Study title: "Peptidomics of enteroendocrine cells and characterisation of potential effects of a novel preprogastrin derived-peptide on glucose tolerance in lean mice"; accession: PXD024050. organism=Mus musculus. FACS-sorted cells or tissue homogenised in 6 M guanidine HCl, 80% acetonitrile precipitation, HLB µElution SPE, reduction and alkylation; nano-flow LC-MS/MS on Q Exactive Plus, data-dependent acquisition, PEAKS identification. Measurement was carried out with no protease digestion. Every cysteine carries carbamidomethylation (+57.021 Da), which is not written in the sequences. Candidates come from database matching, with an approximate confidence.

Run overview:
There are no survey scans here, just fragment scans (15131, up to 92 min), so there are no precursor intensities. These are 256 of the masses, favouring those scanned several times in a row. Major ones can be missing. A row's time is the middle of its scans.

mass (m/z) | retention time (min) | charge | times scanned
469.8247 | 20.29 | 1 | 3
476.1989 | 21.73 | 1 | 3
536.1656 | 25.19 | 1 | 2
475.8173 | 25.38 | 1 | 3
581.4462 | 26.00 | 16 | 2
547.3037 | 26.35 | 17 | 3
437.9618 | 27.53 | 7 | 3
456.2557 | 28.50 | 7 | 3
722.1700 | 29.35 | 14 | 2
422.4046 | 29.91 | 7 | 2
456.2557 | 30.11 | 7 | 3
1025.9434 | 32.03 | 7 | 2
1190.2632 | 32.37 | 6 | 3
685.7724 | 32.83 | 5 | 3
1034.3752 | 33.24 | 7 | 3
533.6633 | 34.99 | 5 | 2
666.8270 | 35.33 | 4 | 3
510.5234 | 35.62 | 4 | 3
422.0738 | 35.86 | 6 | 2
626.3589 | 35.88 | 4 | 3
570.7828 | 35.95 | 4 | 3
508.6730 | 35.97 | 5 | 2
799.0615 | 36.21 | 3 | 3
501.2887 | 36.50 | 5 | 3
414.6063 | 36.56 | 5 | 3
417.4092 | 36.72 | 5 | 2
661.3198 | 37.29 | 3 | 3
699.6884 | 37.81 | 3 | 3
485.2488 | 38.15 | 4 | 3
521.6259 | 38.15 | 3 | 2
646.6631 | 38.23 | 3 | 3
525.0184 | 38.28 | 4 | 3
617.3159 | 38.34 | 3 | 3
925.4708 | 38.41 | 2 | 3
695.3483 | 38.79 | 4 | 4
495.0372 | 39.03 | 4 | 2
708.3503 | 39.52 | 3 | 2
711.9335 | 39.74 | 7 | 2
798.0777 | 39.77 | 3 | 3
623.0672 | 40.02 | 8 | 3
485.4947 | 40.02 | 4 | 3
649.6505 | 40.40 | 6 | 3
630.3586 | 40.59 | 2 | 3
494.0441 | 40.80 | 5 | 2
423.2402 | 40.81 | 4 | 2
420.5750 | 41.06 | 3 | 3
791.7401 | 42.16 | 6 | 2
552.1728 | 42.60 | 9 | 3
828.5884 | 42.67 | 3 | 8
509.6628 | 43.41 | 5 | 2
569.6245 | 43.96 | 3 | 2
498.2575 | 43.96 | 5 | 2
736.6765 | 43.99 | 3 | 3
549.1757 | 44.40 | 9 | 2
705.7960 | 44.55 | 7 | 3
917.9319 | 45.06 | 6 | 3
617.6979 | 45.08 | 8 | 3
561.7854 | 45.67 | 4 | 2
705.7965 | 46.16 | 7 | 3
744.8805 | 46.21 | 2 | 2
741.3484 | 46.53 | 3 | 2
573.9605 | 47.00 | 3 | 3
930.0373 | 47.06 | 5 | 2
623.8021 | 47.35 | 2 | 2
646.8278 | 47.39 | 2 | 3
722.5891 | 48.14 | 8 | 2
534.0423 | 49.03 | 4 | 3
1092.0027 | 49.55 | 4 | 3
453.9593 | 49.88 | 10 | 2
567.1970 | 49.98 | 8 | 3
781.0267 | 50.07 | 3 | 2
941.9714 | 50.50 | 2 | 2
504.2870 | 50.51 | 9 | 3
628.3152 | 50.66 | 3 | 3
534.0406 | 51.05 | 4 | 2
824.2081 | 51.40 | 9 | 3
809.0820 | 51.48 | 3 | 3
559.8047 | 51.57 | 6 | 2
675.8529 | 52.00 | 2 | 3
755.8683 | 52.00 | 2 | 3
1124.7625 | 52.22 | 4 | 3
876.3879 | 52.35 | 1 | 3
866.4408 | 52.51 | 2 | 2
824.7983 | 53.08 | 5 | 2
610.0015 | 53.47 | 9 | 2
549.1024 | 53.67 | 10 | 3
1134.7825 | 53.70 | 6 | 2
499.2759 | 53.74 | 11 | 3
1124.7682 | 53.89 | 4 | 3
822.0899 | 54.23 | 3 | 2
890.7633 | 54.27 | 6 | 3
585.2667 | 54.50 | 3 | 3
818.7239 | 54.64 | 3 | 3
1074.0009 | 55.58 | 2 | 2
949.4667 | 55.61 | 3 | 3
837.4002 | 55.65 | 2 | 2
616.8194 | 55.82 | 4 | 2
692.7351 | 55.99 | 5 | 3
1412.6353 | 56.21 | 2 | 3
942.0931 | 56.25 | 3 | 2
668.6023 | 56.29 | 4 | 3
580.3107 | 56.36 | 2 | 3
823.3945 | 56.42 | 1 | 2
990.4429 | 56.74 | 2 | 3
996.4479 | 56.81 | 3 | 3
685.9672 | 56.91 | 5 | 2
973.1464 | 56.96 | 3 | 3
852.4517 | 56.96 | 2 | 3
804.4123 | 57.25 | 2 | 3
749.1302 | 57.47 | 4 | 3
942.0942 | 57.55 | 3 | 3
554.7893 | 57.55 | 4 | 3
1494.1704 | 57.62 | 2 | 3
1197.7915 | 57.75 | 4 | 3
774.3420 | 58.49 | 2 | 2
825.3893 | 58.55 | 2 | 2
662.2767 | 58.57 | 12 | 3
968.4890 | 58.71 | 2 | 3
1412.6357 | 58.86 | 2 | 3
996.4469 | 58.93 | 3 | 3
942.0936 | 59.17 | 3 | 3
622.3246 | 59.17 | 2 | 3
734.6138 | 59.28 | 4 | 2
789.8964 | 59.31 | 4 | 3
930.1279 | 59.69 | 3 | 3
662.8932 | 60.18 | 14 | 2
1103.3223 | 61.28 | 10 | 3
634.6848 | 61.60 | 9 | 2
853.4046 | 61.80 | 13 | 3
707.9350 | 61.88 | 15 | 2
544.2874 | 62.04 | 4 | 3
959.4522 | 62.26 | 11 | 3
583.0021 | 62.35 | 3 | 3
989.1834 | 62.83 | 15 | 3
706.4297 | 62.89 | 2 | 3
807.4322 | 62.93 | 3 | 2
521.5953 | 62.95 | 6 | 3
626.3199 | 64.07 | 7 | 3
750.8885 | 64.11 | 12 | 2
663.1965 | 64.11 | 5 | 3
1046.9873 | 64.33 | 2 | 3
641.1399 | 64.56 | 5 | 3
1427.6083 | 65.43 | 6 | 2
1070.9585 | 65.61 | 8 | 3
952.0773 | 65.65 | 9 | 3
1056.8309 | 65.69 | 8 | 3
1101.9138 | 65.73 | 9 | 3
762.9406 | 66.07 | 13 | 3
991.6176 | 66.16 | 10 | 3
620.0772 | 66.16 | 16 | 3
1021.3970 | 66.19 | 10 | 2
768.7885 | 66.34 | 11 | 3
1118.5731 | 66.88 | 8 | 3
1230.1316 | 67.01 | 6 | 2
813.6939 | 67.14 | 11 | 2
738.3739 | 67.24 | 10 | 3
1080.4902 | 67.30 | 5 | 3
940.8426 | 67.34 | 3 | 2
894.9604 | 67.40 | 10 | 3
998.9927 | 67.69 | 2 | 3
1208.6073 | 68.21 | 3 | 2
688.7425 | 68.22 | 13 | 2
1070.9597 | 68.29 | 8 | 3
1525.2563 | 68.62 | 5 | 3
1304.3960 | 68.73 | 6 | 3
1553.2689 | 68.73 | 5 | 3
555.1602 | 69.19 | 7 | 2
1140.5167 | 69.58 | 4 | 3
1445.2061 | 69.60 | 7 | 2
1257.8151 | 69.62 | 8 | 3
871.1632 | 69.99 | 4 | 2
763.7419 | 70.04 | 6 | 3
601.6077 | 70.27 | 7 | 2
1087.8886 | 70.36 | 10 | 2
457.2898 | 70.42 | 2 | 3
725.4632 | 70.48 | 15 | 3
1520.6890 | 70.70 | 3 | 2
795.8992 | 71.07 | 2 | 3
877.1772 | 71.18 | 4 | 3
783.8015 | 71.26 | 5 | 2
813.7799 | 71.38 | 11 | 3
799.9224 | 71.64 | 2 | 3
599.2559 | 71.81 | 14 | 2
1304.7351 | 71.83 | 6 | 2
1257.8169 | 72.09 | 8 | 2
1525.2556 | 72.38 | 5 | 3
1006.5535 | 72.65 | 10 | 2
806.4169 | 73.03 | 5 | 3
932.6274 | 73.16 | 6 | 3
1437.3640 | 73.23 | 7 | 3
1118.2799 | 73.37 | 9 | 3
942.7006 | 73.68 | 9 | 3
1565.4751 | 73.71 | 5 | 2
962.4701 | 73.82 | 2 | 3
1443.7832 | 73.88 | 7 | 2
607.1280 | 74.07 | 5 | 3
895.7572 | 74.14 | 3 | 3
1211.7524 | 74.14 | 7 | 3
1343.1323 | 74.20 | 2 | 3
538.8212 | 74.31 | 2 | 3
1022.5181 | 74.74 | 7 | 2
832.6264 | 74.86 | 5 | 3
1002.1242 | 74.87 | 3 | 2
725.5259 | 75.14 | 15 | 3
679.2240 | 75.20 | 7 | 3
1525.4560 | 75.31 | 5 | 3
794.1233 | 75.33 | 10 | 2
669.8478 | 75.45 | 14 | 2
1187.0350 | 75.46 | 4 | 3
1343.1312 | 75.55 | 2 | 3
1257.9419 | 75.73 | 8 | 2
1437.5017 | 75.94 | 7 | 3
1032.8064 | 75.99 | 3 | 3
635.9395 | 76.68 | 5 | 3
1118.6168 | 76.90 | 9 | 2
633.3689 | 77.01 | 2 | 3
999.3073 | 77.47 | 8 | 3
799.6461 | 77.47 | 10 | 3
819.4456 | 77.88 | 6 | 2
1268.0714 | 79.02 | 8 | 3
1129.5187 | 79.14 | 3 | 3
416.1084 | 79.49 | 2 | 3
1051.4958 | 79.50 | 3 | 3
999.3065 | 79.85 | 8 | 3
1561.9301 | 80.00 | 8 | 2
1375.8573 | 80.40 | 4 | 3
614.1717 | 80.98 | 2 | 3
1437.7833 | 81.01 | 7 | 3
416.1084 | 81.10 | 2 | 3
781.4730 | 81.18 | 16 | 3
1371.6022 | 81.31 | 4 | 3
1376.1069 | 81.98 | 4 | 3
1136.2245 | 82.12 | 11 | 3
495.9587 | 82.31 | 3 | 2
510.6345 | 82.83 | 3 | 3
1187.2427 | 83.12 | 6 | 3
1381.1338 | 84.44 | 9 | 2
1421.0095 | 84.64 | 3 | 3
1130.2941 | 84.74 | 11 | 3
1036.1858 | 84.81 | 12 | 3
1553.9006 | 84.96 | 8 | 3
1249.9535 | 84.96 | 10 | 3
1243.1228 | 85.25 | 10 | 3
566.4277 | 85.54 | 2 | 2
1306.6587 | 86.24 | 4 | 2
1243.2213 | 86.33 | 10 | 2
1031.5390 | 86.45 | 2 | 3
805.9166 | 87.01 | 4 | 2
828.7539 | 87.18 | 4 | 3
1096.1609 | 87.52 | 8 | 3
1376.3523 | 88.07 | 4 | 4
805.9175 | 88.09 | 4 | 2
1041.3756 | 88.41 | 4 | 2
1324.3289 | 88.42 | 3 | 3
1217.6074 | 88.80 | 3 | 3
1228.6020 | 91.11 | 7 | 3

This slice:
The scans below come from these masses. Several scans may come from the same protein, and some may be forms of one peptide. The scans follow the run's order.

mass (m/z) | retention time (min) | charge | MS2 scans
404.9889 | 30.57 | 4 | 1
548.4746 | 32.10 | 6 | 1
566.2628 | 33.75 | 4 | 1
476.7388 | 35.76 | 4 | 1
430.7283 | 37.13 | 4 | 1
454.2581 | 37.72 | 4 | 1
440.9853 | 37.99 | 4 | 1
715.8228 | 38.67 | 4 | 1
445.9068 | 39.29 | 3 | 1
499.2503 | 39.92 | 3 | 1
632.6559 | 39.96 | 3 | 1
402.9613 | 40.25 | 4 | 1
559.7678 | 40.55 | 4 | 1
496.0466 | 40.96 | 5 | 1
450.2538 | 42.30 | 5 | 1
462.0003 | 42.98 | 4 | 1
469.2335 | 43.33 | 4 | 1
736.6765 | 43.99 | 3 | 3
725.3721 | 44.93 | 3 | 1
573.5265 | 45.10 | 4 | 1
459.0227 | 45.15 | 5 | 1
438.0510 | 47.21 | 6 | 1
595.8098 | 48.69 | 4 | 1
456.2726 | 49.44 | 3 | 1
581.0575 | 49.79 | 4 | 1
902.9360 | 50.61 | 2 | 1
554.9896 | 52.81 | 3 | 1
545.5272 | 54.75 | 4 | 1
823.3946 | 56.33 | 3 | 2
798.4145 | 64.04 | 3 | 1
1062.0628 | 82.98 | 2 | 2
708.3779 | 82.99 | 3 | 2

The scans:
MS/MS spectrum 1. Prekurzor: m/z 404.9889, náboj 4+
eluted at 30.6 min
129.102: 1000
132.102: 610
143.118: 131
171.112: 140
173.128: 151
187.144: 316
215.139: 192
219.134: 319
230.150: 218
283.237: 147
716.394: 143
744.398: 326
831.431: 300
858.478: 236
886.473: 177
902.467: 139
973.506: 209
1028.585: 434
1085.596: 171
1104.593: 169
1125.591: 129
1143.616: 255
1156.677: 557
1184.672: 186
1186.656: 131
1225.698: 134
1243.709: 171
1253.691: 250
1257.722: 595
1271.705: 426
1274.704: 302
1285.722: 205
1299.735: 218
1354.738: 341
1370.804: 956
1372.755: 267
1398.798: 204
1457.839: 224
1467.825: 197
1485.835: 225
Best hit: ITKAVAASKERSGVSL [very likely, 90%]
From: Histone H1.4 (H1-4, P43274) (or a close relative)
Assignments: a14 = 1370.804 | y1 = 132.102 | y2 = 219.134 | a2 = 187.144 | y13 = 1274.704 | b15 = 1485.835 | a15 = 1457.839 | b13 = 1299.735 | b14 = 1398.798 | b15-H2O = 1467.825 | b2 = 215.139 | y11 = 1104.593 | b12-NH3 = 1225.698

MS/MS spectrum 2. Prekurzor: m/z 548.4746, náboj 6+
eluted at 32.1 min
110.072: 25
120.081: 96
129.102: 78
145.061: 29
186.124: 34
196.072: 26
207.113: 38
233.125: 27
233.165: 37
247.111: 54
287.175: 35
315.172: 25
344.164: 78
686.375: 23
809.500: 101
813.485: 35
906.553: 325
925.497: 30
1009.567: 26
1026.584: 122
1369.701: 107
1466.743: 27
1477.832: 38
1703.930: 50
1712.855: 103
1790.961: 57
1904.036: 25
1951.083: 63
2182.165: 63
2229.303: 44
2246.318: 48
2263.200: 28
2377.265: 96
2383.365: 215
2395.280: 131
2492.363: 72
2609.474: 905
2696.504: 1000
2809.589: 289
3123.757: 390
Best hit: not identified

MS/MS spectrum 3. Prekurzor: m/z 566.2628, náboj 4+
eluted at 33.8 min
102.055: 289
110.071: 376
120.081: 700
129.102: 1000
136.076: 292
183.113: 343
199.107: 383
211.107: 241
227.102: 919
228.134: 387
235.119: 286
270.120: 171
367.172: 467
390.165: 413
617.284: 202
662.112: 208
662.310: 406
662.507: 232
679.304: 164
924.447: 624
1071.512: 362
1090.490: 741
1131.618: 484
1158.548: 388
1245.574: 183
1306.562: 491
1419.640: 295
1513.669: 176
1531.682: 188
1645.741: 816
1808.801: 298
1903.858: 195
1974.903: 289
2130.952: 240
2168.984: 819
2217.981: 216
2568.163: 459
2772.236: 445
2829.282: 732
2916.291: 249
Best hit: LNPEYPELSEPTHNHHPHN [very likely, 90%]
From: Calponin-1 (Cnn1, Q08091)
Assignments: y14 = 1645.741 | y9 = 1090.490 | y11 = 1306.562 | y3 = 367.172 | internal-PEY = 390.165 | b2 = 228.134 | imm. H = 110.071 | y15 = 1808.801 | y12 = 1419.640 | imm. Y = 136.076 | imm. E = 102.055 | b17-H2O = 1974.903 | b2-NH3 = 211.107 | y18-H2O = 2130.952 | b5 = 617.284 | y2 = 270.120

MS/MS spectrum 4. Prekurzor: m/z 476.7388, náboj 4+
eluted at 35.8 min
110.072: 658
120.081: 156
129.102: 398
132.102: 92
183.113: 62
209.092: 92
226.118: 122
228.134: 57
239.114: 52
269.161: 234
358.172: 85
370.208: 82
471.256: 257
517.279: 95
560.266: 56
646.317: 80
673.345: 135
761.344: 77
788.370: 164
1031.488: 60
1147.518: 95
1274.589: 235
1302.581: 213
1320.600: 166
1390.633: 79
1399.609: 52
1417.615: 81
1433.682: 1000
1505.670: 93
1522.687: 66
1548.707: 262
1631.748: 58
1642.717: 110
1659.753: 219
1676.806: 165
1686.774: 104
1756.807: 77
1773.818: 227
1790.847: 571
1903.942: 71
Best hit: INKDIRCKDDEFTHL [near certain, 99%]
From: Calreticulin (Calr, P14211)
Assignments: y11 = 1433.682 | imm. H = 110.072 | y14 = 1790.847 | y12 = 1548.707 | b4 = 471.256 | y2 = 269.161 | y14-NH3 = 1773.818 | y10-H2O = 1302.581 | y10 = 1320.600 | y13 = 1676.806 | imm. F = 120.081 | y4 = 517.279 | y1 = 132.102 | internal-NKD = 358.172 | y3 = 370.208 | y5 = 646.317 | y6 = 761.344 | p = 1903.942 | b2 = 228.134 | internal-TH = 239.114

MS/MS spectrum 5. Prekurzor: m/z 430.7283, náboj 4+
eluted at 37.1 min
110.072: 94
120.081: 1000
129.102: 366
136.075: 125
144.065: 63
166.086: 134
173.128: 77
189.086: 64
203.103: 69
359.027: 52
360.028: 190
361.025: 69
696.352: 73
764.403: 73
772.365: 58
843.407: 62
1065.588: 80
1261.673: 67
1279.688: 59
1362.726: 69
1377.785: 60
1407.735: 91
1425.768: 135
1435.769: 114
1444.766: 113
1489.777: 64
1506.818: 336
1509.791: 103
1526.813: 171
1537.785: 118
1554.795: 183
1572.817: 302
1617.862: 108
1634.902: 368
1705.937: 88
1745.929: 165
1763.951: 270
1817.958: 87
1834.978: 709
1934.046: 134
Best hit: FQRPENALKRANEF [near certain, 99%]
From: Eukaryotic translation initiation factor 3 subunit A (Eif3a, P23116)
Assignments: imm. F = 120.081 | y13 = 1572.817 | b13 = 1554.795 | a13 = 1526.813 | b12 = 1425.768 | y1 = 166.086 | b13-NH3 = 1537.785 | y12 = 1444.766 | y6 = 764.403 | b7 = 843.407 | b6 = 772.365

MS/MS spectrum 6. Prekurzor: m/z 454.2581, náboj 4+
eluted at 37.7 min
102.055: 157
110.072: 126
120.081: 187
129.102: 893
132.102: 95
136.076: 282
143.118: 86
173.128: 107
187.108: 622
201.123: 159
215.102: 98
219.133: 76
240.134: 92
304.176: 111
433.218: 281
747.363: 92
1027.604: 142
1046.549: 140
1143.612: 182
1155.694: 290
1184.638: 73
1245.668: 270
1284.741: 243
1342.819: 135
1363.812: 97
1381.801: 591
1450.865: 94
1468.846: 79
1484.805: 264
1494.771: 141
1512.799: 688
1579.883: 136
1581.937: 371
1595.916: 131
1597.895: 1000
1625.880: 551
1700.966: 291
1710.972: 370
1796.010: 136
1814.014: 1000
Best hit: RFEPEKLREGRNIIG [near certain, 99%]
From: Calponin-1 (Cnn1, Q08091)
Assignments: a13 = 1597.895 | b12 = 1512.799 | y12 = 1381.801 | b13 = 1625.880 | y10 = 1155.694 | b3 = 433.218 | a12 = 1484.805 | y11 = 1284.741 | imm. F = 120.081 | imm. E = 102.055 | y9 = 1027.604 | b2 = 304.176

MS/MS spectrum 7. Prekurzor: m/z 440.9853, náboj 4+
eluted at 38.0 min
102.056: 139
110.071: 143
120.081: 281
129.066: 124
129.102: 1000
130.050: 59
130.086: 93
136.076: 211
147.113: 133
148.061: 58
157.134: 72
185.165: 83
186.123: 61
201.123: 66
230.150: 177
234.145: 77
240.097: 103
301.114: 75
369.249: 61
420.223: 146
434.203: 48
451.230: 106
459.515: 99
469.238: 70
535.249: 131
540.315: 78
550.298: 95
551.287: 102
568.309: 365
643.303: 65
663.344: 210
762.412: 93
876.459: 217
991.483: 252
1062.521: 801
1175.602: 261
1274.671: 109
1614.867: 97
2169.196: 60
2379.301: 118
Best hit: EQTKVIADNVKDWSK [near certain, 99%]
From: Triosephosphate isomerase (Tpi1, P17751)
Assignments: y1-H2O = 129.102 | y9 = 1062.521 | b5-H2O = 568.309 | y10 = 1175.602 | y8 = 991.483 | y7 = 876.459 | y5 = 663.344 | internal-TK = 230.150 | y3 = 420.223 | a1 = 102.056 | y1 = 147.113 | y4 = 535.249 | y11 = 1274.671 | b2-H2O = 240.097 | y1-NH3 = 130.086 | y6 = 762.412 | y2 = 234.145 | internal-ADN = 301.114 | b4-H2O = 469.238

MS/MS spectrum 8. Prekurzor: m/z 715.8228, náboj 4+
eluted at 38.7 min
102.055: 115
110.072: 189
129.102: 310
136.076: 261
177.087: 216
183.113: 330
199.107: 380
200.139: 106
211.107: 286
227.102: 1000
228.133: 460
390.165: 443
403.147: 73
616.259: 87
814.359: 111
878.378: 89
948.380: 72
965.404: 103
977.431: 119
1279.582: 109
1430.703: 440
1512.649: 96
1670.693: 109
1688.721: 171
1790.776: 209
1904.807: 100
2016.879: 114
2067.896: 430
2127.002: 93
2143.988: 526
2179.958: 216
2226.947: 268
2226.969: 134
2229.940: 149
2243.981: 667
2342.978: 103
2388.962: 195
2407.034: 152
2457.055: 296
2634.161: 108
Relative to scan 3, this peptide measures about 598.24 Da heavier. Recurring here: scan 3's b2. Moved by the same mass: that scan's y3 to 965.404 (y8 here), y9 to 1688.721 (y14 here), y11 to 1904.807 (y16 here), y15 to 2407.034 (y20 here).
Best hit: LNPEYPELSEPTHNHHPHNYYNSA [very likely, 90%]
From: Calponin-1 (Cnn1, Q08091)
Assignments: b19 = 2243.981 | b2 = 228.133 | internal-PEY = 390.165 | b2-NH3 = 211.107 | y19-NH3 = 2226.947 | imm. Y = 136.076 | y2 = 177.087 | imm. H = 110.072 | y14 = 1688.721 | y20 = 2407.034 | b19-NH3 = 2226.969 | imm. E = 102.055 | y14-H2O = 1670.693 | a2 = 200.139 | y8 = 965.404 | y16 = 1904.807 | y22(3+) = 878.378 | internal-PEYPE = 616.259 | y8-NH3 = 948.380

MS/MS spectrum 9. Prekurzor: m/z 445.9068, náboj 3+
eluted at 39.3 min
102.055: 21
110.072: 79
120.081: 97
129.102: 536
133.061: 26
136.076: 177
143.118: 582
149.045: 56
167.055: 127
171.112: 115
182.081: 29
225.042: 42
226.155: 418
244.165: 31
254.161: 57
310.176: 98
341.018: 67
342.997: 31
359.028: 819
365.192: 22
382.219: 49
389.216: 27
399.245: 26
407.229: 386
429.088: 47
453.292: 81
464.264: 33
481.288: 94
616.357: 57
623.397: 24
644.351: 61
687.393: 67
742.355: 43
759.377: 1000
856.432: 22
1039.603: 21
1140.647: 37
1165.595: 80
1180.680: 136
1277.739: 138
Best hit: GLPRQVYDPKY [very likely, 90%]
From: Calponin-1 (Cnn1, Q08091)
Assignments: internal-PRQVYD = 759.377 | a2 = 143.118 | y3 = 407.229 | imm. Y = 136.076 | b2 = 171.112 | y2 = 310.176 | internal-PRQV = 481.288 | y9 = 1165.595 | internal-PRQVY = 644.351 | internal-PRQ = 382.219 | y1 = 182.081 | y3-H2O = 389.216

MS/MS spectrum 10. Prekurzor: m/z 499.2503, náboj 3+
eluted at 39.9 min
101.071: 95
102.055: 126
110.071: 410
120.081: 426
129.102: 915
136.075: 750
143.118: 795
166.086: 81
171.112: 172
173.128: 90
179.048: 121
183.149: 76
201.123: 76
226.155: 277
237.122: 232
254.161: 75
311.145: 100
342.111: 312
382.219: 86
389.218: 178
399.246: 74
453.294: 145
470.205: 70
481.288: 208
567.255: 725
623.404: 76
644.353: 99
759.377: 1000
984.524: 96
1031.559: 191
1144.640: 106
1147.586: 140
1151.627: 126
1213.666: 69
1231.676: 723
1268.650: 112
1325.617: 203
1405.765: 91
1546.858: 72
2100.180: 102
Relative to scan 9, this peptide measures about 160.03 Da heavier. Recurring here: scan 9's b2. Moved by the same mass: scan 9's y1 to 342.111 (y2 here), y2 to 470.205 (y3 here), y3 to 567.255 (y4 here), y9 to 1325.617 (y10 here).
Best hit: GLPRQVYDPKYC [very likely, 90%]
From: Calponin-1 (Cnn1, Q08091)
Assignments: internal-PRQVYD = 759.377 | a2 = 143.118 | imm. Y = 136.075 | y4 = 567.255 | y2 = 342.111 | internal-PRQV = 481.288 | y10 = 1325.617 | internal-PKY = 389.218 | b2 = 171.112 | y1 = 179.048 | internal-PRQVY = 644.353 | imm. Q = 101.071 | internal-PRQ = 382.219 | y3 = 470.205

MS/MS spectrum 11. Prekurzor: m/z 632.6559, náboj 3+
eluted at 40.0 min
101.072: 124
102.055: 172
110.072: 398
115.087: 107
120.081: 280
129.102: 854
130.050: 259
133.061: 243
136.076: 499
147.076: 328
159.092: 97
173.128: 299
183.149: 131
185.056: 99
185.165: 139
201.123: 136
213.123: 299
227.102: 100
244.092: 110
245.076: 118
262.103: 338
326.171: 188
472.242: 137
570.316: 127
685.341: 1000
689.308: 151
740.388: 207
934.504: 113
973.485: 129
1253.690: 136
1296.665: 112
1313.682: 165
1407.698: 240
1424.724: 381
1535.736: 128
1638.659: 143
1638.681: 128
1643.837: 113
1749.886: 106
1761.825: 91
Best hit: RHLYDPKLGTDQPLDQ [very likely, 90%]
From: Calponin-1 (Cnn1, Q08091)
Assignments: b5 = 685.341 | imm. Y = 136.076 | imm. H = 110.072 | b12 = 1424.724 | y2 = 262.103 | y1 = 147.076 | y1-NH3 = 130.050 | b12-NH3 = 1407.698 | internal-PLD = 326.171 | y4 = 472.242 | b4 = 570.316 | imm. Q = 101.072 | y2-NH3 = 245.076 | b11 = 1296.665 | y2-H2O = 244.092 | b15 = 1749.886

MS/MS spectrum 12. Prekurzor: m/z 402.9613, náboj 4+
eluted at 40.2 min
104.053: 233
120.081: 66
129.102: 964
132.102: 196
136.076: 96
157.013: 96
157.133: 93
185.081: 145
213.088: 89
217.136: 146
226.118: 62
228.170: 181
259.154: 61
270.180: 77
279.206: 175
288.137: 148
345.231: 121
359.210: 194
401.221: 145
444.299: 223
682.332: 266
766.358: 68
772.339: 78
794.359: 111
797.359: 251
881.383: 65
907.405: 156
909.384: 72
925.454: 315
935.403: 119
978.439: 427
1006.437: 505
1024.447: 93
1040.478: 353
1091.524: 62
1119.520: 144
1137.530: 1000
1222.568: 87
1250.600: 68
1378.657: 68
Best hit: VKMLPDKDCRYAL [near certain, 99%]
From: Cofilin-1 (Cfl1, P18760)
Assignments: y9 = 1137.530 | y8 = 1040.478 | y7 = 925.454 | y5 = 682.332 | y6 = 797.359 | imm. M = 104.053 | y1 = 132.102 | b3 = 359.210 | b2 = 228.170 | y9-H2O = 1119.520 | imm. Y = 136.076 | internal-PD = 213.088 | internal-PDKDCR = 772.339

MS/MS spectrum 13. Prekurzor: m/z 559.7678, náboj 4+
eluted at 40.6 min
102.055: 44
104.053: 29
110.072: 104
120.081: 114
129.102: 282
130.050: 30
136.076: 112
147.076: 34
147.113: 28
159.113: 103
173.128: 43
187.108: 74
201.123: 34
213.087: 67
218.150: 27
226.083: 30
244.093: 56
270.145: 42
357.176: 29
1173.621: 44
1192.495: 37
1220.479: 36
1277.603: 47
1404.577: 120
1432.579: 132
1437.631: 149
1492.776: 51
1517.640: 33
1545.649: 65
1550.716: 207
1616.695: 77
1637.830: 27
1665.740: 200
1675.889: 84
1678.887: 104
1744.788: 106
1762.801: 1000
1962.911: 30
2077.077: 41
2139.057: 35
Best hit: VSSSLPDICYRCGESGHLAK [very likely, 90%]
From: CCHC-type zinc finger nucleic acid binding protein (Cnbp, P53996)
Assignments: y15 = 1762.801 | y1-H2O = 129.102 | y13 = 1550.716 | y14 = 1665.740 | y12 = 1437.631 | imm. Y = 136.076 | y15-H2O = 1744.788 | imm. H = 110.072 | a2 = 159.113 | b2 = 187.108 | internal-PD = 213.087 | y11 = 1277.603 | imm. E = 102.055 | y2-NH3 = 201.123 | y17 = 1962.911 | y1 = 147.113 | y2 = 218.150

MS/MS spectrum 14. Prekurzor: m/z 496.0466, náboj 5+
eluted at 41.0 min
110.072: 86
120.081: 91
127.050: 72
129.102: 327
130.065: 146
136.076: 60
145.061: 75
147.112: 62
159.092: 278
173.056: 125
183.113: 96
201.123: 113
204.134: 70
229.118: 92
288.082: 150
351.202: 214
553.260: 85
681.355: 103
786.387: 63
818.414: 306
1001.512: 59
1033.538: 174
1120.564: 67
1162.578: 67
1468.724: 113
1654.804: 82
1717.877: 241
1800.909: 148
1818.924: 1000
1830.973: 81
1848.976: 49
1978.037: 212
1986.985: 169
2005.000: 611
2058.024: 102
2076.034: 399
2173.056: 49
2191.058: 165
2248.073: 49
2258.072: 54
Best hit: LDGDAWTNRWVESKHKSDFGK [near certain, 99%]
From: Calreticulin (Calr, P14211)
Assignments: y15 = 1818.924 | y16 = 2005.000 | y17 = 2076.034 | y1-H2O = 129.102 | y7 = 818.414 | imm. W = 159.092 | y14 = 1717.877 | y3 = 351.202 | y9 = 1033.538 | y16-H2O = 1986.985 | y18 = 2191.058 | internal-DGD = 288.082 | y15-H2O = 1800.909 | internal-DG = 173.056 | a2 = 201.123 | y6 = 681.355 | y17-H2O = 2058.024 | b2 = 229.118 | imm. F = 120.081 | imm. H = 110.072 | y5 = 553.260 | internal-DG-CO = 145.061 | y2 = 204.134 | y10 = 1162.578 | y1 = 147.112 | y19 = 2248.073 | y18-H2O = 2173.056

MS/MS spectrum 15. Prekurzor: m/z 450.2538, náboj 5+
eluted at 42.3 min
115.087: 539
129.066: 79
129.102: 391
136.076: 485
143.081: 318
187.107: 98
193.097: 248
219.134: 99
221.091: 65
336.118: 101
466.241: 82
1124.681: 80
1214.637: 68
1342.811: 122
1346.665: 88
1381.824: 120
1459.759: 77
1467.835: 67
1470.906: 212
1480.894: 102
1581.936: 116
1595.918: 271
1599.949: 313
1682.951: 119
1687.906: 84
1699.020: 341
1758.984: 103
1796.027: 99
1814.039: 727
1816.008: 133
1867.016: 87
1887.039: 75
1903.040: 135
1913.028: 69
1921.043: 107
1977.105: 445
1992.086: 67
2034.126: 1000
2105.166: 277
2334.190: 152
Best hit: AAAGYDVEKNNSRIKLGLKSL [very likely, 90%]
From: Histone H1.4 (H1-4, P43274) (or a close relative)
Assignments: y18 = 2034.126 | y16 = 1814.039 | a2 = 115.087 | imm. Y = 136.076 | y17 = 1977.105 | y15 = 1699.020 | b2 = 143.081 | y14 = 1599.949 | y19 = 2105.166 | internal-GY-CO = 193.097 | y13 = 1470.906 | y12 = 1342.811 | y14-H2O = 1581.936 | internal-GYD = 336.118 | y2 = 219.134 | y16-H2O = 1796.027 | internal-AG = 129.066 | internal-GY = 221.091

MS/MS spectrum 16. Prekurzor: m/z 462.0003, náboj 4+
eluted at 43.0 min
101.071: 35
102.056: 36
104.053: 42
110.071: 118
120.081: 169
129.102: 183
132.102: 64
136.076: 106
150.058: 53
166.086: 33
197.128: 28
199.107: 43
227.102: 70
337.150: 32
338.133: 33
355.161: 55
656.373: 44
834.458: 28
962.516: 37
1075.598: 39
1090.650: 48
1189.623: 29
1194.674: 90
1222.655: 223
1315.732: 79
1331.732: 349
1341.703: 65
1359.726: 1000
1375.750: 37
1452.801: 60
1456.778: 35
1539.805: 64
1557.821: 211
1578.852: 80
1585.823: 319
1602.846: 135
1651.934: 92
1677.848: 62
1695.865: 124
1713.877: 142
Best hit: VRTGTYRQLFHPEQL [very likely, 95%]
From: Tubulin alpha-1C chain (Tuba1c, P68373) (or a close relative)
Assignments: b11 = 1359.726 | a11 = 1331.732 | b13 = 1585.823 | a13 = 1557.821 | b2-NH3(2+) = 120.081 | b14 = 1713.877 | b14-H2O = 1695.865 | imm. H = 110.071 | imm. Y = 136.076 | internal-PE = 227.102 | b11-H2O = 1341.703 | y1 = 132.102 | internal-PEQ = 355.161 | internal-PE-CO = 199.107 | b9 = 1075.598 | b8 = 962.516 | imm. E = 102.056 | b12 = 1456.778 | imm. Q = 101.071 | internal-PEQ-H2O = 337.150 | b7 = 834.458

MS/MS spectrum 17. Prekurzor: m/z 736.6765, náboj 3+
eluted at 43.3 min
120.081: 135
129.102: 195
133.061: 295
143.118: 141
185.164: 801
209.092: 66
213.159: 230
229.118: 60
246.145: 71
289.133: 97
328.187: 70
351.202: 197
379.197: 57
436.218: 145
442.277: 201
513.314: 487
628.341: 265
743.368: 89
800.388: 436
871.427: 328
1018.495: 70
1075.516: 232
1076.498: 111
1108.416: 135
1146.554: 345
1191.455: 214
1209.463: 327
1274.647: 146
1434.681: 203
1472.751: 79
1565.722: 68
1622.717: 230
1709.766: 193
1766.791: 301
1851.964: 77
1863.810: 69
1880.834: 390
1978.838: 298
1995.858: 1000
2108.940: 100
Best hit: VIDNGSGMCKAGFAGDDAPRAV [near certain, 99%]
From: Actin, cytoplasmic 2 (Actg1, P63260)
Assignments: y20 = 1995.858 | a2 = 185.164 | y5 = 513.314 | y8 = 800.388 | y19 = 1880.834 | y12 = 1146.554 | y9 = 871.427 | y18 = 1766.791 | y20-NH3 = 1978.838 | y6 = 628.341 | y11 = 1075.516 | b2 = 213.159 | y14 = 1434.681 | y4 = 442.277 | y17 = 1709.766 | y13 = 1274.647 | y9(2+) = 436.218 | imm. F = 120.081 | y21 = 2108.940 | internal-CK = 289.133 | y7 = 743.368 | y10 = 1018.495 | b3 = 328.187 | b19 = 1863.810 | y15 = 1565.722 | internal-ID = 229.118

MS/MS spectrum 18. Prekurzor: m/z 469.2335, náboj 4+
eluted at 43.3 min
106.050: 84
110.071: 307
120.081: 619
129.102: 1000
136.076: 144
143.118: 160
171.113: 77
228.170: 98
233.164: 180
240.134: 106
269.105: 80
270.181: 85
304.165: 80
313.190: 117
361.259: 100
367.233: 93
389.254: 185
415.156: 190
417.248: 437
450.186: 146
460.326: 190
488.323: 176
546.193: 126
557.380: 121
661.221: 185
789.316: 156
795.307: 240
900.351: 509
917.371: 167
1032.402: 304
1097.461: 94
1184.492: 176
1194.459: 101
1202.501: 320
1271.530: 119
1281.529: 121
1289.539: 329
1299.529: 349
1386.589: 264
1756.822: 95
Best hit: VKLFPSGLDQKDMHGDS [near certain, 99%]
From: Calreticulin (Calr, P14211)
Assignments: imm. F = 120.081 | y8-NH3 = 900.351 | y12 = 1289.539 | y11 = 1202.501 | imm. H = 110.071 | y9 = 1032.402 | y13 = 1386.589 | y4 = 415.156 | a4 = 460.326 | y6 = 661.221 | internal-KLF = 389.254 | y11-H2O = 1184.492 | b4 = 488.323 | y8 = 917.371 | internal-GL-CO = 143.118 | y7 = 789.316 | y8-H2O(2+) = 450.186 | y5 = 546.193 | y12-H2O = 1271.530 | b2 = 228.170 | y16-H2O = 1756.822 | y1 = 106.050 | internal-MH = 269.105 | internal-GL = 171.113

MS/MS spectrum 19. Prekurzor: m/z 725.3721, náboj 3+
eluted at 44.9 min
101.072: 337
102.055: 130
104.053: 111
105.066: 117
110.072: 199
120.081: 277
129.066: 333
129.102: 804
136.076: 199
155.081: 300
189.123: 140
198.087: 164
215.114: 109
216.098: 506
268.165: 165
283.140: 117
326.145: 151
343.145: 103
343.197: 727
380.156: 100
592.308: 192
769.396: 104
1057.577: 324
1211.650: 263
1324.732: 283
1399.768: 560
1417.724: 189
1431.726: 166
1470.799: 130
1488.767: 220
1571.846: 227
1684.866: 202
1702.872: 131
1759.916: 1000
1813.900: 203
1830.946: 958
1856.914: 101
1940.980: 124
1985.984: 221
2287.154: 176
Best hit: GASQAGMTAPGTKRQIFEPGLG [very likely, 90%]
From: Calponin-1 (Cnn1, Q08091)
Assignments: y17 = 1759.916 | y18 = 1830.946 | y4 = 343.197 | y13 = 1399.768 | b3 = 216.098 | a2 = 101.072 | b2 = 129.066 | internal-PG = 155.081 | imm. F = 120.081 | y15 = 1571.846 | b20 = 1985.984 | b18-H2O = 1813.900 | b17-H2O = 1684.866 | internal-PGL = 268.165 | b3-H2O = 198.087 | b4-H2O = 326.145 | y2 = 189.123 | b17 = 1702.872 | imm. E = 102.055 | y14 = 1470.799 | imm. M = 104.053 | b16-H2O(2+) = 769.396

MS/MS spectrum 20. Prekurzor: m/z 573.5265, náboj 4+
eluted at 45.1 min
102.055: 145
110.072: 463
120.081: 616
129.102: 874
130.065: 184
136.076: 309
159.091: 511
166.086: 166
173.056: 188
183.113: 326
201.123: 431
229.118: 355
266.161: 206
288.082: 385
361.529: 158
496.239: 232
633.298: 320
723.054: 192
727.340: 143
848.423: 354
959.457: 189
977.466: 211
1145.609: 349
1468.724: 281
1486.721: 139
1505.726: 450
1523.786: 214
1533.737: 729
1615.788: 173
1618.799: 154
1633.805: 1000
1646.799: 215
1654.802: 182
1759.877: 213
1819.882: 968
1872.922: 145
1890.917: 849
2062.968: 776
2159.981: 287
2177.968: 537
Against scan 14, the neutral mass is about 185.12 Da lighter. The peaks in common include scan 14's b2. Moved by the same mass: that scan's y3 to 166.086 (y1 here), y6 to 496.239 (y4 here), y7 to 633.298 (y5 here), y9 to 848.423 (y7 here), y10 to 977.466 (y8 here).
Best hit: LDGDAWTNRWVESKHKSDF [near certain, 99%]
From: Calreticulin (Calr, P14211)
Assignments: y13 = 1633.805 | y14 = 1819.882 | y15 = 1890.917 | y17 = 2062.968 | imm. F = 120.081 | imm. W = 159.091 | imm. H = 110.072 | a2 = 201.123 | internal-DGD = 288.082 | b2 = 229.118 | y7 = 848.423 | y5 = 633.298 | y18-H2O = 2159.981 | y4 = 496.239 | y8 = 977.466 | internal-KH = 266.161 | y8-H2O = 959.457 | internal-DG = 173.056 | y13-H2O = 1615.788 | y1 = 166.086 | imm. E = 102.055 | y15-H2O = 1872.922

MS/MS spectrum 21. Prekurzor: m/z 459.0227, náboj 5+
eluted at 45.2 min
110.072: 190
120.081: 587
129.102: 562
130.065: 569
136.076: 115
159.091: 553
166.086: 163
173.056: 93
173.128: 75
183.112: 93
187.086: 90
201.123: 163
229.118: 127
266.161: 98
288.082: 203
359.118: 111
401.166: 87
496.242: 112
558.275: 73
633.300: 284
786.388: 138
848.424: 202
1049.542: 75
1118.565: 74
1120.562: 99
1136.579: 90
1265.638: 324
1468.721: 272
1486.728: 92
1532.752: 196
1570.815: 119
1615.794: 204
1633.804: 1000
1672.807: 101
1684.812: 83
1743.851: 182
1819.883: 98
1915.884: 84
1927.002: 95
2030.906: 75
Same neutral mass as scan 20, at another charge and at about the same time. Shared peaks include that scan's b2, y1, y4, y5, y7, y13 and y14.
Best hit: LDGDAWTNRWVESKHKSDF [near certain, 99%]
From: Calreticulin (Calr, P14211)
Assignments: y13 = 1633.804 | imm. F = 120.081 | imm. W = 159.091 | y5 = 633.300 | y13-H2O = 1615.794 | internal-DGD = 288.082 | y7 = 848.424 | y12 = 1532.752 | imm. H = 110.072 | y1 = 166.086 | a2 = 201.123 | b2 = 229.118 | y4 = 496.242 | internal-DGDA = 359.118 | y14 = 1819.883 | internal-KH = 266.161 | internal-DG = 173.056 | b4 = 401.166 | internal-WTNR = 558.275

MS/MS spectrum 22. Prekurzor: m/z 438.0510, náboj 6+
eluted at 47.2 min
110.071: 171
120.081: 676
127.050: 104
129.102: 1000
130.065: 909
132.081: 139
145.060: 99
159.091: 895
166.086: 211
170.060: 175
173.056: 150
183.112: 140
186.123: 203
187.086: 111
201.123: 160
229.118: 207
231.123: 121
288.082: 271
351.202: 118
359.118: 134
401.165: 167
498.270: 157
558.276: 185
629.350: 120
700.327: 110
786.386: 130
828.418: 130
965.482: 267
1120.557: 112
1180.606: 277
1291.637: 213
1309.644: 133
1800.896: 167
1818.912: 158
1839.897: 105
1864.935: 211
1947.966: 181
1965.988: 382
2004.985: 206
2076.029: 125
Against scan 14, the neutral mass is about 147.07 Da heavier. The peaks in common include scan 14's b2. Shifted by that mass: that scan's y2 to 351.202 (y3 here), y3 to 498.270 (y4 here), y5 to 700.327 (y6 here), y6 to 828.418 (y7 here), y7 to 965.482 (y8 here).
Best hit: LDGDAWTNRWVESKHKSDFGKF [near certain, 99%]
From: Calreticulin (Calr, P14211)
Assignments: imm. W = 159.091 | imm. F = 120.081 | y16 = 1965.988 | y10 = 1180.606 | internal-DGD = 288.082 | y8 = 965.482 | y11-H2O = 1291.637 | y15 = 1864.935 | y1 = 166.086 | b2 = 229.118 | internal-GK = 186.123 | internal-WTNR = 558.276 | y16-H2O = 1947.966 | imm. H = 110.071 | b4 = 401.165 | a2 = 201.123 | y4 = 498.270 | internal-DG = 173.056 | internal-DGDA = 359.118 | y11 = 1309.644 | y7 = 828.418 | y3 = 351.202 | y6 = 700.327 | internal-DG-CO = 145.060

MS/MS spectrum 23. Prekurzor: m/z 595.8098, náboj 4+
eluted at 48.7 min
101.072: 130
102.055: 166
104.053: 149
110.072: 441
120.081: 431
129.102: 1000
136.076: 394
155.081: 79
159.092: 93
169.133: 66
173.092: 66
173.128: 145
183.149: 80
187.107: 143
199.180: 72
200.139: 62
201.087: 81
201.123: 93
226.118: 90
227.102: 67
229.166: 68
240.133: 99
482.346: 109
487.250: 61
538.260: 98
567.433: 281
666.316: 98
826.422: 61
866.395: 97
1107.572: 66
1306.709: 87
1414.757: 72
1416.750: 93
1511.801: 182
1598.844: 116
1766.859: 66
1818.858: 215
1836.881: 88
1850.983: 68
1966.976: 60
Best hit: [Acetyl]-TMDKSELVQKAKLAEQAERY [very likely, 90%]
From: 14-3-3 protein beta/alpha (Ywhab, Q9CQV8)
Assignments: imm. Y = 136.076 | imm. E = 102.055 | imm. M = 104.053 | imm. Q = 101.072 | y5 = 666.316 | y4 = 538.260 | y7 = 866.395 | y12-H2O = 1416.750 | y11 = 1306.709 | y9 = 1107.572

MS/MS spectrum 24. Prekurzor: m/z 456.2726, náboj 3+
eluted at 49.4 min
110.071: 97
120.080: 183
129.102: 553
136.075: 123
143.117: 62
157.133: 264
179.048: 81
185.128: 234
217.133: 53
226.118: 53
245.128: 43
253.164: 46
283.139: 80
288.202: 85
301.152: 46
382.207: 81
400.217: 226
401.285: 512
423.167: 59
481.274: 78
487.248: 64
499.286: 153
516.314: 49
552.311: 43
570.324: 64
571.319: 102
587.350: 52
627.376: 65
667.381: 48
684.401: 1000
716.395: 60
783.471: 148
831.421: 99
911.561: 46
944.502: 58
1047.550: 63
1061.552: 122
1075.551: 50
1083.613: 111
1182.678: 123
Best hit: IAVGDKVPADIRL [near certain, 99%]
From: Sarcoplasmic/endoplasmic reticulum calcium ATPase 2 (Atp2a2, O55143)
Assignments: y6 = 684.401 | y3 = 401.285 | a2 = 157.133 | b2 = 185.128 | internal-VGDK = 400.217 | y4-NH3 = 499.286 | y7 = 783.471 | y11 = 1182.678 | y10 = 1083.613 | y2 = 288.202 | y5-NH3 = 570.324 | y5 = 587.350 | y4 = 516.314 | y6-NH3 = 667.381 | y8 = 911.561 | internal-GDK = 301.152

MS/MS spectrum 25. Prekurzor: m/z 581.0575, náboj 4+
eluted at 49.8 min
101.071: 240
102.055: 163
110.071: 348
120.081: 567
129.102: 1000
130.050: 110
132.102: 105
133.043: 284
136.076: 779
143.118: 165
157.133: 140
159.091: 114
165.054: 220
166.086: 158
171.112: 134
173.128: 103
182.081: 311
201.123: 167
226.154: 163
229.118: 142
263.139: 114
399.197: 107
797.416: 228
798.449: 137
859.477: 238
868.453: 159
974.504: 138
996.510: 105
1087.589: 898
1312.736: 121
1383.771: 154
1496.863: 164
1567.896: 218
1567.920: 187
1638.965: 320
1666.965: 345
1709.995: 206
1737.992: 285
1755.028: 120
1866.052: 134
Best hit: IDFARQKLDPKIAVAAQNCY [very likely, 90%]
From: Triosephosphate isomerase (Tpi1, P17751)
Assignments: b9 = 1087.589 | imm. Y = 136.076 | imm. F = 120.081 | b15 = 1666.965 | a15 = 1638.965 | y1 = 182.081 | b16 = 1737.992 | imm. C(cam) = 133.043 | imm. Q = 101.071 | b7 = 859.477 | a16 = 1709.995 | a2 = 201.123 | internal-AV-CO = 143.118 | b13 = 1496.863 | internal-PK = 226.154 | b2 = 229.118 | b17 = 1866.052 | internal-AV = 171.112 | b11 = 1312.736

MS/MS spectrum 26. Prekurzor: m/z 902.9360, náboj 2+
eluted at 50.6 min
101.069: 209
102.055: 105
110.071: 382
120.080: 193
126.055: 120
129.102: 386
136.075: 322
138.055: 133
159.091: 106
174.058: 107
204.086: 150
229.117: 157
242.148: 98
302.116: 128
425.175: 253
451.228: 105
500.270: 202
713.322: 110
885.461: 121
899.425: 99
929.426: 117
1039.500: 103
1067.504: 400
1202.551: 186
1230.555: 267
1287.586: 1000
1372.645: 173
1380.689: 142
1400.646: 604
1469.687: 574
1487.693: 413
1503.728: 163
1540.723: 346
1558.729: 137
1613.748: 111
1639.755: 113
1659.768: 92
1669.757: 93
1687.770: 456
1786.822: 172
Best hit: [Acetyl]-SSAHFNRGPAYGLSAEV [near certain, 99%]
From: Calponin-1 (Cnn1, Q08091)
Assignments: b12 = 1287.586 | b13 = 1400.646 | b14-H2O = 1469.687 | b16 = 1687.770 | b14 = 1487.693 | b10 = 1067.504 | imm. H = 110.071 | b15-H2O = 1540.723 | imm. Y = 136.075 | b11 = 1230.555 | b4 = 425.175 | y5-H2O = 500.270 | imm. F = 120.080 | y2-H2O = 229.117 | y13 = 1380.689 | b15 = 1558.729 | a1 = 102.055 | a10 = 1039.500 | b8 = 899.425 | b16-H2O = 1669.757 | a16 = 1659.768

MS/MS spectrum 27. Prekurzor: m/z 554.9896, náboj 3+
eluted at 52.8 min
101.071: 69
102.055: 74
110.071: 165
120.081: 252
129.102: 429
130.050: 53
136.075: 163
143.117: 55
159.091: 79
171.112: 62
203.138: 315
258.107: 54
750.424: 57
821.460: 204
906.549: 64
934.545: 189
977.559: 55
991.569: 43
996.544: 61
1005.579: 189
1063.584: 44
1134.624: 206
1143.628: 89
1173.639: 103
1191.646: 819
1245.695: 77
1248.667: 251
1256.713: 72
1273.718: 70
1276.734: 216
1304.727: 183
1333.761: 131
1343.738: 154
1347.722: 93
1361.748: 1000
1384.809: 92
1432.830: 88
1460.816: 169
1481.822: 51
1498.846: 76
Best hit: IGQKVSHALAEGLGVIA [near certain, 99%]
From: Triosephosphate isomerase (Tpi1, P17751)
Assignments: b14 = 1361.748 | b12 = 1191.646 | y2 = 203.138 | a13 = 1276.734 | b11 = 1134.624 | b8 = 821.460 | b10 = 1005.579 | b9 = 934.545 | b13 = 1304.727 | b15 = 1460.816 | imm. H = 110.071 | b14-H2O = 1343.738 | a14 = 1333.761 | b12-H2O = 1173.639 | a15 = 1432.830 | imm. E = 102.055 | imm. Q = 101.071 | a9 = 906.549 | b2 = 171.112 | b7 = 750.424 | a2 = 143.117 | internal-AEG = 258.107

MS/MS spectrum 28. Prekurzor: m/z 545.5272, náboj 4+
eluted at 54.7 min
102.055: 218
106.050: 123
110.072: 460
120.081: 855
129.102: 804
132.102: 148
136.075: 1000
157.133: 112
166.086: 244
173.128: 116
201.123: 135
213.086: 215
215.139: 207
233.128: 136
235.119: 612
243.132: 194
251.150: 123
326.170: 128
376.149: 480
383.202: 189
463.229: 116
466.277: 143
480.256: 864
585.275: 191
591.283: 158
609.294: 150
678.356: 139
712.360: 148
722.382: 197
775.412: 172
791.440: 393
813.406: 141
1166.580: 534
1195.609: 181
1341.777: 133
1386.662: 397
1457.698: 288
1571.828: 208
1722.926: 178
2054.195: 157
Best hit: KHSLPDLPYDYGALEPHIN [near certain, 99%]
From: Superoxide dismutase [Mn], mitochondrial (Sod2, P09671)
Assignments: imm. Y = 136.075 | y4 = 480.256 | internal-PH = 235.119 | b10 = 1166.580 | internal-PYD = 376.149 | imm. H = 110.072 | b12 = 1386.662 | b7 = 791.440 | b13 = 1457.698 | imm. E = 102.055 | internal-PD = 213.086 | internal-LE-CO = 215.139 | y6 = 722.382 | internal-LE = 243.132 | y3 = 383.202 | y7-H2O = 775.412 | y5-H2O = 591.283 | y5 = 609.294 | b4 = 466.277 | b6 = 678.356 | internal-SL = 201.123 | internal-LPD = 326.170 | internal-HI = 251.150 | y4-NH3 = 463.229 | internal-SL-CO = 173.128

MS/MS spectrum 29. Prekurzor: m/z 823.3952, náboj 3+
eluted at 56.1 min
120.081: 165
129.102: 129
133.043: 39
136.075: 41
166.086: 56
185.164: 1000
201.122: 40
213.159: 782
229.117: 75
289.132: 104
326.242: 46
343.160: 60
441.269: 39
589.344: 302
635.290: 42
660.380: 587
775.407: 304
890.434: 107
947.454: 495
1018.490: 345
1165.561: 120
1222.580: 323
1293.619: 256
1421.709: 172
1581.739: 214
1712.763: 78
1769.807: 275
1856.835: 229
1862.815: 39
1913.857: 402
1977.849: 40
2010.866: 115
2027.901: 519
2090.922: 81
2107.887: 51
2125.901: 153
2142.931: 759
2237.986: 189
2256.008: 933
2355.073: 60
Best hit: LVIDNGSGMCKAGFAGDDAPRAVF [near certain, 99%]
From: Actin, cytoplasmic 2 (Actg1, P63260)
Assignments: a2 = 185.164 | y22 = 2256.008 | b2 = 213.159 | y21 = 2142.931 | y6 = 660.380 | y20 = 2027.901 | y9 = 947.454 | y19 = 1913.857 | y10 = 1018.490 | y12 = 1222.580 | y7 = 775.407 | y5 = 589.344 | y17 = 1769.807 | y13 = 1293.619 | y18 = 1856.835 | y15 = 1581.739 | y22-H2O = 2237.986 | y14 = 1421.709 | imm. F = 120.081 | y21-NH3 = 2125.901 | y11 = 1165.561 | y20-NH3 = 2010.866 | y8 = 890.434 | internal-CK = 289.132 | internal-ID = 229.117 | y23 = 2355.073 | internal-IDN = 343.160 | y1 = 166.086 | b3 = 326.242 | internal-ID-CO = 201.122 | imm. C(cam) = 133.043 | b4 = 441.269

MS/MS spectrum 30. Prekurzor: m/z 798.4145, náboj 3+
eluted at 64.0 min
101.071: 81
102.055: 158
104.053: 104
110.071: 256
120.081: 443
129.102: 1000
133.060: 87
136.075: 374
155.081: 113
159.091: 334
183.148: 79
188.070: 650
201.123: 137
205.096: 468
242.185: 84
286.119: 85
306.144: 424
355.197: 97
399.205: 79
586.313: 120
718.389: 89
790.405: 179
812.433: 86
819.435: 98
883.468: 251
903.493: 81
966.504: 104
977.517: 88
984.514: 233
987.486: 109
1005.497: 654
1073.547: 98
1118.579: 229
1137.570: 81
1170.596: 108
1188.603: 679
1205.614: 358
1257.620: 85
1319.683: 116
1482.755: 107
Best hit: KVTNGAFTGEISPGMIKDLGATW [very likely, 90%]
From: Triosephosphate isomerase (Tpi1, P17751)
Assignments: y11 = 1188.603 | b10 = 1005.497 | y1 = 205.096 | imm. F = 120.081 | y2 = 306.144 | b12 = 1205.614 | imm. W = 159.091 | b11 = 1118.579 | y7 = 790.405 | imm. E = 102.055 | internal-VT = 201.123 | internal-PG = 155.081 | b10-H2O = 987.486 | y11-H2O = 1170.596 | imm. M = 104.053 | y10-H2O = 1073.547 | b8 = 819.435 | internal-ISPG = 355.197 | b7 = 718.389 | internal-PGM = 286.119 | y12-H2O = 1257.620 | internal-IK = 242.185 | y8 = 903.493 | internal-PGMI = 399.205

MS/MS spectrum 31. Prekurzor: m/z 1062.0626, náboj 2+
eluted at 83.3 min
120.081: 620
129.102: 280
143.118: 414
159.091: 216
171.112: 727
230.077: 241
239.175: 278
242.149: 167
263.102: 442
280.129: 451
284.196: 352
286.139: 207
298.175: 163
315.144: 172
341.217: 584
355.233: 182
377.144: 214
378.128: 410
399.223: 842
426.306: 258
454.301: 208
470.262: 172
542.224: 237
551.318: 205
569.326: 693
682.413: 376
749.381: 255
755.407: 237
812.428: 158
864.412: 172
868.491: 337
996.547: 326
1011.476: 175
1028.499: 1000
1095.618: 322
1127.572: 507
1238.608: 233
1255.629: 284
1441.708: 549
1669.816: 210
Best hit: AVLGLDLWQVKSGTIFDNF [near certain, 99%]
From: Calreticulin (Calr, P14211)
Assignments: y9 = 1028.499 | internal-LGLD = 399.223 | b2 = 171.112 | b6 = 569.326 | imm. F = 120.081 | b4 = 341.217 | y12 = 1441.708 | y10 = 1127.572 | y2 = 280.129 | y2-NH3 = 263.102 | a2 = 143.118 | y3-NH3 = 378.128 | b7 = 682.413 | b3 = 284.196 | b8 = 868.491 | b9 = 996.547 | b10 = 1095.618 | y11 = 1255.629 | a5 = 426.306 | internal-DN = 230.077 | y4 = 542.224 | y11-NH3 = 1238.608 | imm. W = 159.091 | y3-H2O = 377.144 | y14 = 1669.816 | b5 = 454.301 | internal-GLD = 286.139 | b6-H2O = 551.318 | y9-NH3 = 1011.476 | internal-WQ = 315.144

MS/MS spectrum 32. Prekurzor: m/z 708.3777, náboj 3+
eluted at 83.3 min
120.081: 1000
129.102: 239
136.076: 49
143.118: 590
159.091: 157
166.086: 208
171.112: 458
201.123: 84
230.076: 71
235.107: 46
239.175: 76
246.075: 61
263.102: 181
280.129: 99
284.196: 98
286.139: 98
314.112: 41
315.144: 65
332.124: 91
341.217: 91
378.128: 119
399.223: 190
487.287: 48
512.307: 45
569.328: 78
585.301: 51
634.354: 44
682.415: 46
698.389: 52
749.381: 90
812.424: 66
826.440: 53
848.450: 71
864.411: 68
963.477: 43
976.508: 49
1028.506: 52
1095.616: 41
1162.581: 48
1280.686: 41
The same neutral mass as scan 31, in a different charge state and at about the same time. Shared peaks include scan 31's b2, b3, b4, b6, b7, b10, y2 and y9.
Best hit: AVLGLDLWQVKSGTIFDNF [very likely, 90%]
From: Calreticulin (Calr, P14211)
Assignments: imm. F = 120.081 | a2 = 143.118 | b2 = 171.112 | y1 = 166.086 | internal-LGLD = 399.223 | y2-NH3 = 263.102 | imm. W = 159.091 | y3-NH3 = 378.128 | y2 = 280.129 | internal-GLD = 286.139 | b3 = 284.196 | b4 = 341.217 | b6 = 569.328 | internal-DN = 230.076 | internal-WQ = 315.144 | y9 = 1028.506 | b7 = 682.415 | b10 = 1095.616

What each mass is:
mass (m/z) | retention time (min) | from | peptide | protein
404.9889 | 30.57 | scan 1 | ITKAVAASKERSGVSL | H1-4 (or a close relative)
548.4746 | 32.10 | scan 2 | unknown | -
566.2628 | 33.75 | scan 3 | LNPEYPELSEPTHNHHPHN | Cnn1
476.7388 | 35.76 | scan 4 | INKDIRCKDDEFTHL | Calr
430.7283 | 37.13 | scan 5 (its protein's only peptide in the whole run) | FQRPENALKRANEF | Eif3a (rests on one peptide)
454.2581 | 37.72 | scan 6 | RFEPEKLREGRNIIG | Cnn1
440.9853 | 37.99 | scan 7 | EQTKVIADNVKDWSK | Tpi1
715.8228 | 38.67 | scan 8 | LNPEYPELSEPTHNHHPHNYYNSA | Cnn1
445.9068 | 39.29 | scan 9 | GLPRQVYDPKY | Cnn1
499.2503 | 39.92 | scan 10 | GLPRQVYDPKYC | Cnn1
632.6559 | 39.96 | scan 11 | RHLYDPKLGTDQPLDQ | Cnn1
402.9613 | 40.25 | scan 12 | VKMLPDKDCRYAL | Cfl1
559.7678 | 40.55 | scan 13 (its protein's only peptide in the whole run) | VSSSLPDICYRCGESGHLAK | Cnbp (rests on one peptide)
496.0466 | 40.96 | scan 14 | LDGDAWTNRWVESKHKSDFGK | Calr
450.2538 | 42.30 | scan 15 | AAAGYDVEKNNSRIKLGLKSL | H1-4 (or a close relative)
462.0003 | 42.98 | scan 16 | VRTGTYRQLFHPEQL | Tuba1c (or a close relative)
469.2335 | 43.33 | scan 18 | VKLFPSGLDQKDMHGDS | Calr
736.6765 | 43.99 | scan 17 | VIDNGSGMCKAGFAGDDAPRAV | Actg1
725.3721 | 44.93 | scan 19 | GASQAGMTAPGTKRQIFEPGLG | Cnn1
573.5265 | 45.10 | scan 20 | LDGDAWTNRWVESKHKSDF | Calr
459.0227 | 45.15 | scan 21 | LDGDAWTNRWVESKHKSDF | Calr
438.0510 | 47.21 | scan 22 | LDGDAWTNRWVESKHKSDFGKF | Calr
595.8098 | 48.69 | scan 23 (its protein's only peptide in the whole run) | [Acetyl]-TMDKSELVQKAKLAEQAERY | Ywhab (rests on one peptide)
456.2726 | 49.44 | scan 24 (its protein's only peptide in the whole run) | IAVGDKVPADIRL | Atp2a2 (rests on one peptide)
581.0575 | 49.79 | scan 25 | IDFARQKLDPKIAVAAQNCY | Tpi1
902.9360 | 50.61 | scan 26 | [Acetyl]-SSAHFNRGPAYGLSAEV | Cnn1
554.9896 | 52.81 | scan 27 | IGQKVSHALAEGLGVIA | Tpi1
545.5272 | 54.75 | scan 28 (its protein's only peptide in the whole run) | KHSLPDLPYDYGALEPHIN | Sod2 (rests on one peptide)
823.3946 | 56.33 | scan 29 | LVIDNGSGMCKAGFAGDDAPRAVF | Actg1
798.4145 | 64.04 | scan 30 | KVTNGAFTGEISPGMIKDLGATW | Tpi1
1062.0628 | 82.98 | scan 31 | AVLGLDLWQVKSGTIFDNF | Calr
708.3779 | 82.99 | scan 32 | AVLGLDLWQVKSGTIFDNF | Calr

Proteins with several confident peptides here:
- Scans 1 and 15: 2 peptides of Histone H1.4 (H1-4, P43274). These scans cover residues 44-59 and 67-87 of its 219 residues. Each could also come from a close relative.
- Scans 3, 6, 8, 9, 10, 11, 19 and 26: 8 peptides of Calponin-1 (Cnn1, Q08091). These scans cover residues 2-18, 151-165, 186-201, 213-234 and 262-297 of its 297 residues.
- Scans 4, 14, 18, 20, 21, 22, 31 and 32: 6 peptides of Calreticulin (Calr, P14211). These scans cover residues 28-49, 110-126, 157-171 and 312-330 of its 416 residues.
- Scans 7, 25, 27 and 30: 4 peptides of Triosephosphate isomerase (Tpi1, P17751). These scans cover residues 49-91, 110-126 and 146-160 of its 249 residues.
- Scans 17 and 29: 2 peptides of Actin, cytoplasmic 2 (Actg1, P63260). These scans cover residues 8-31 of its 375 residues.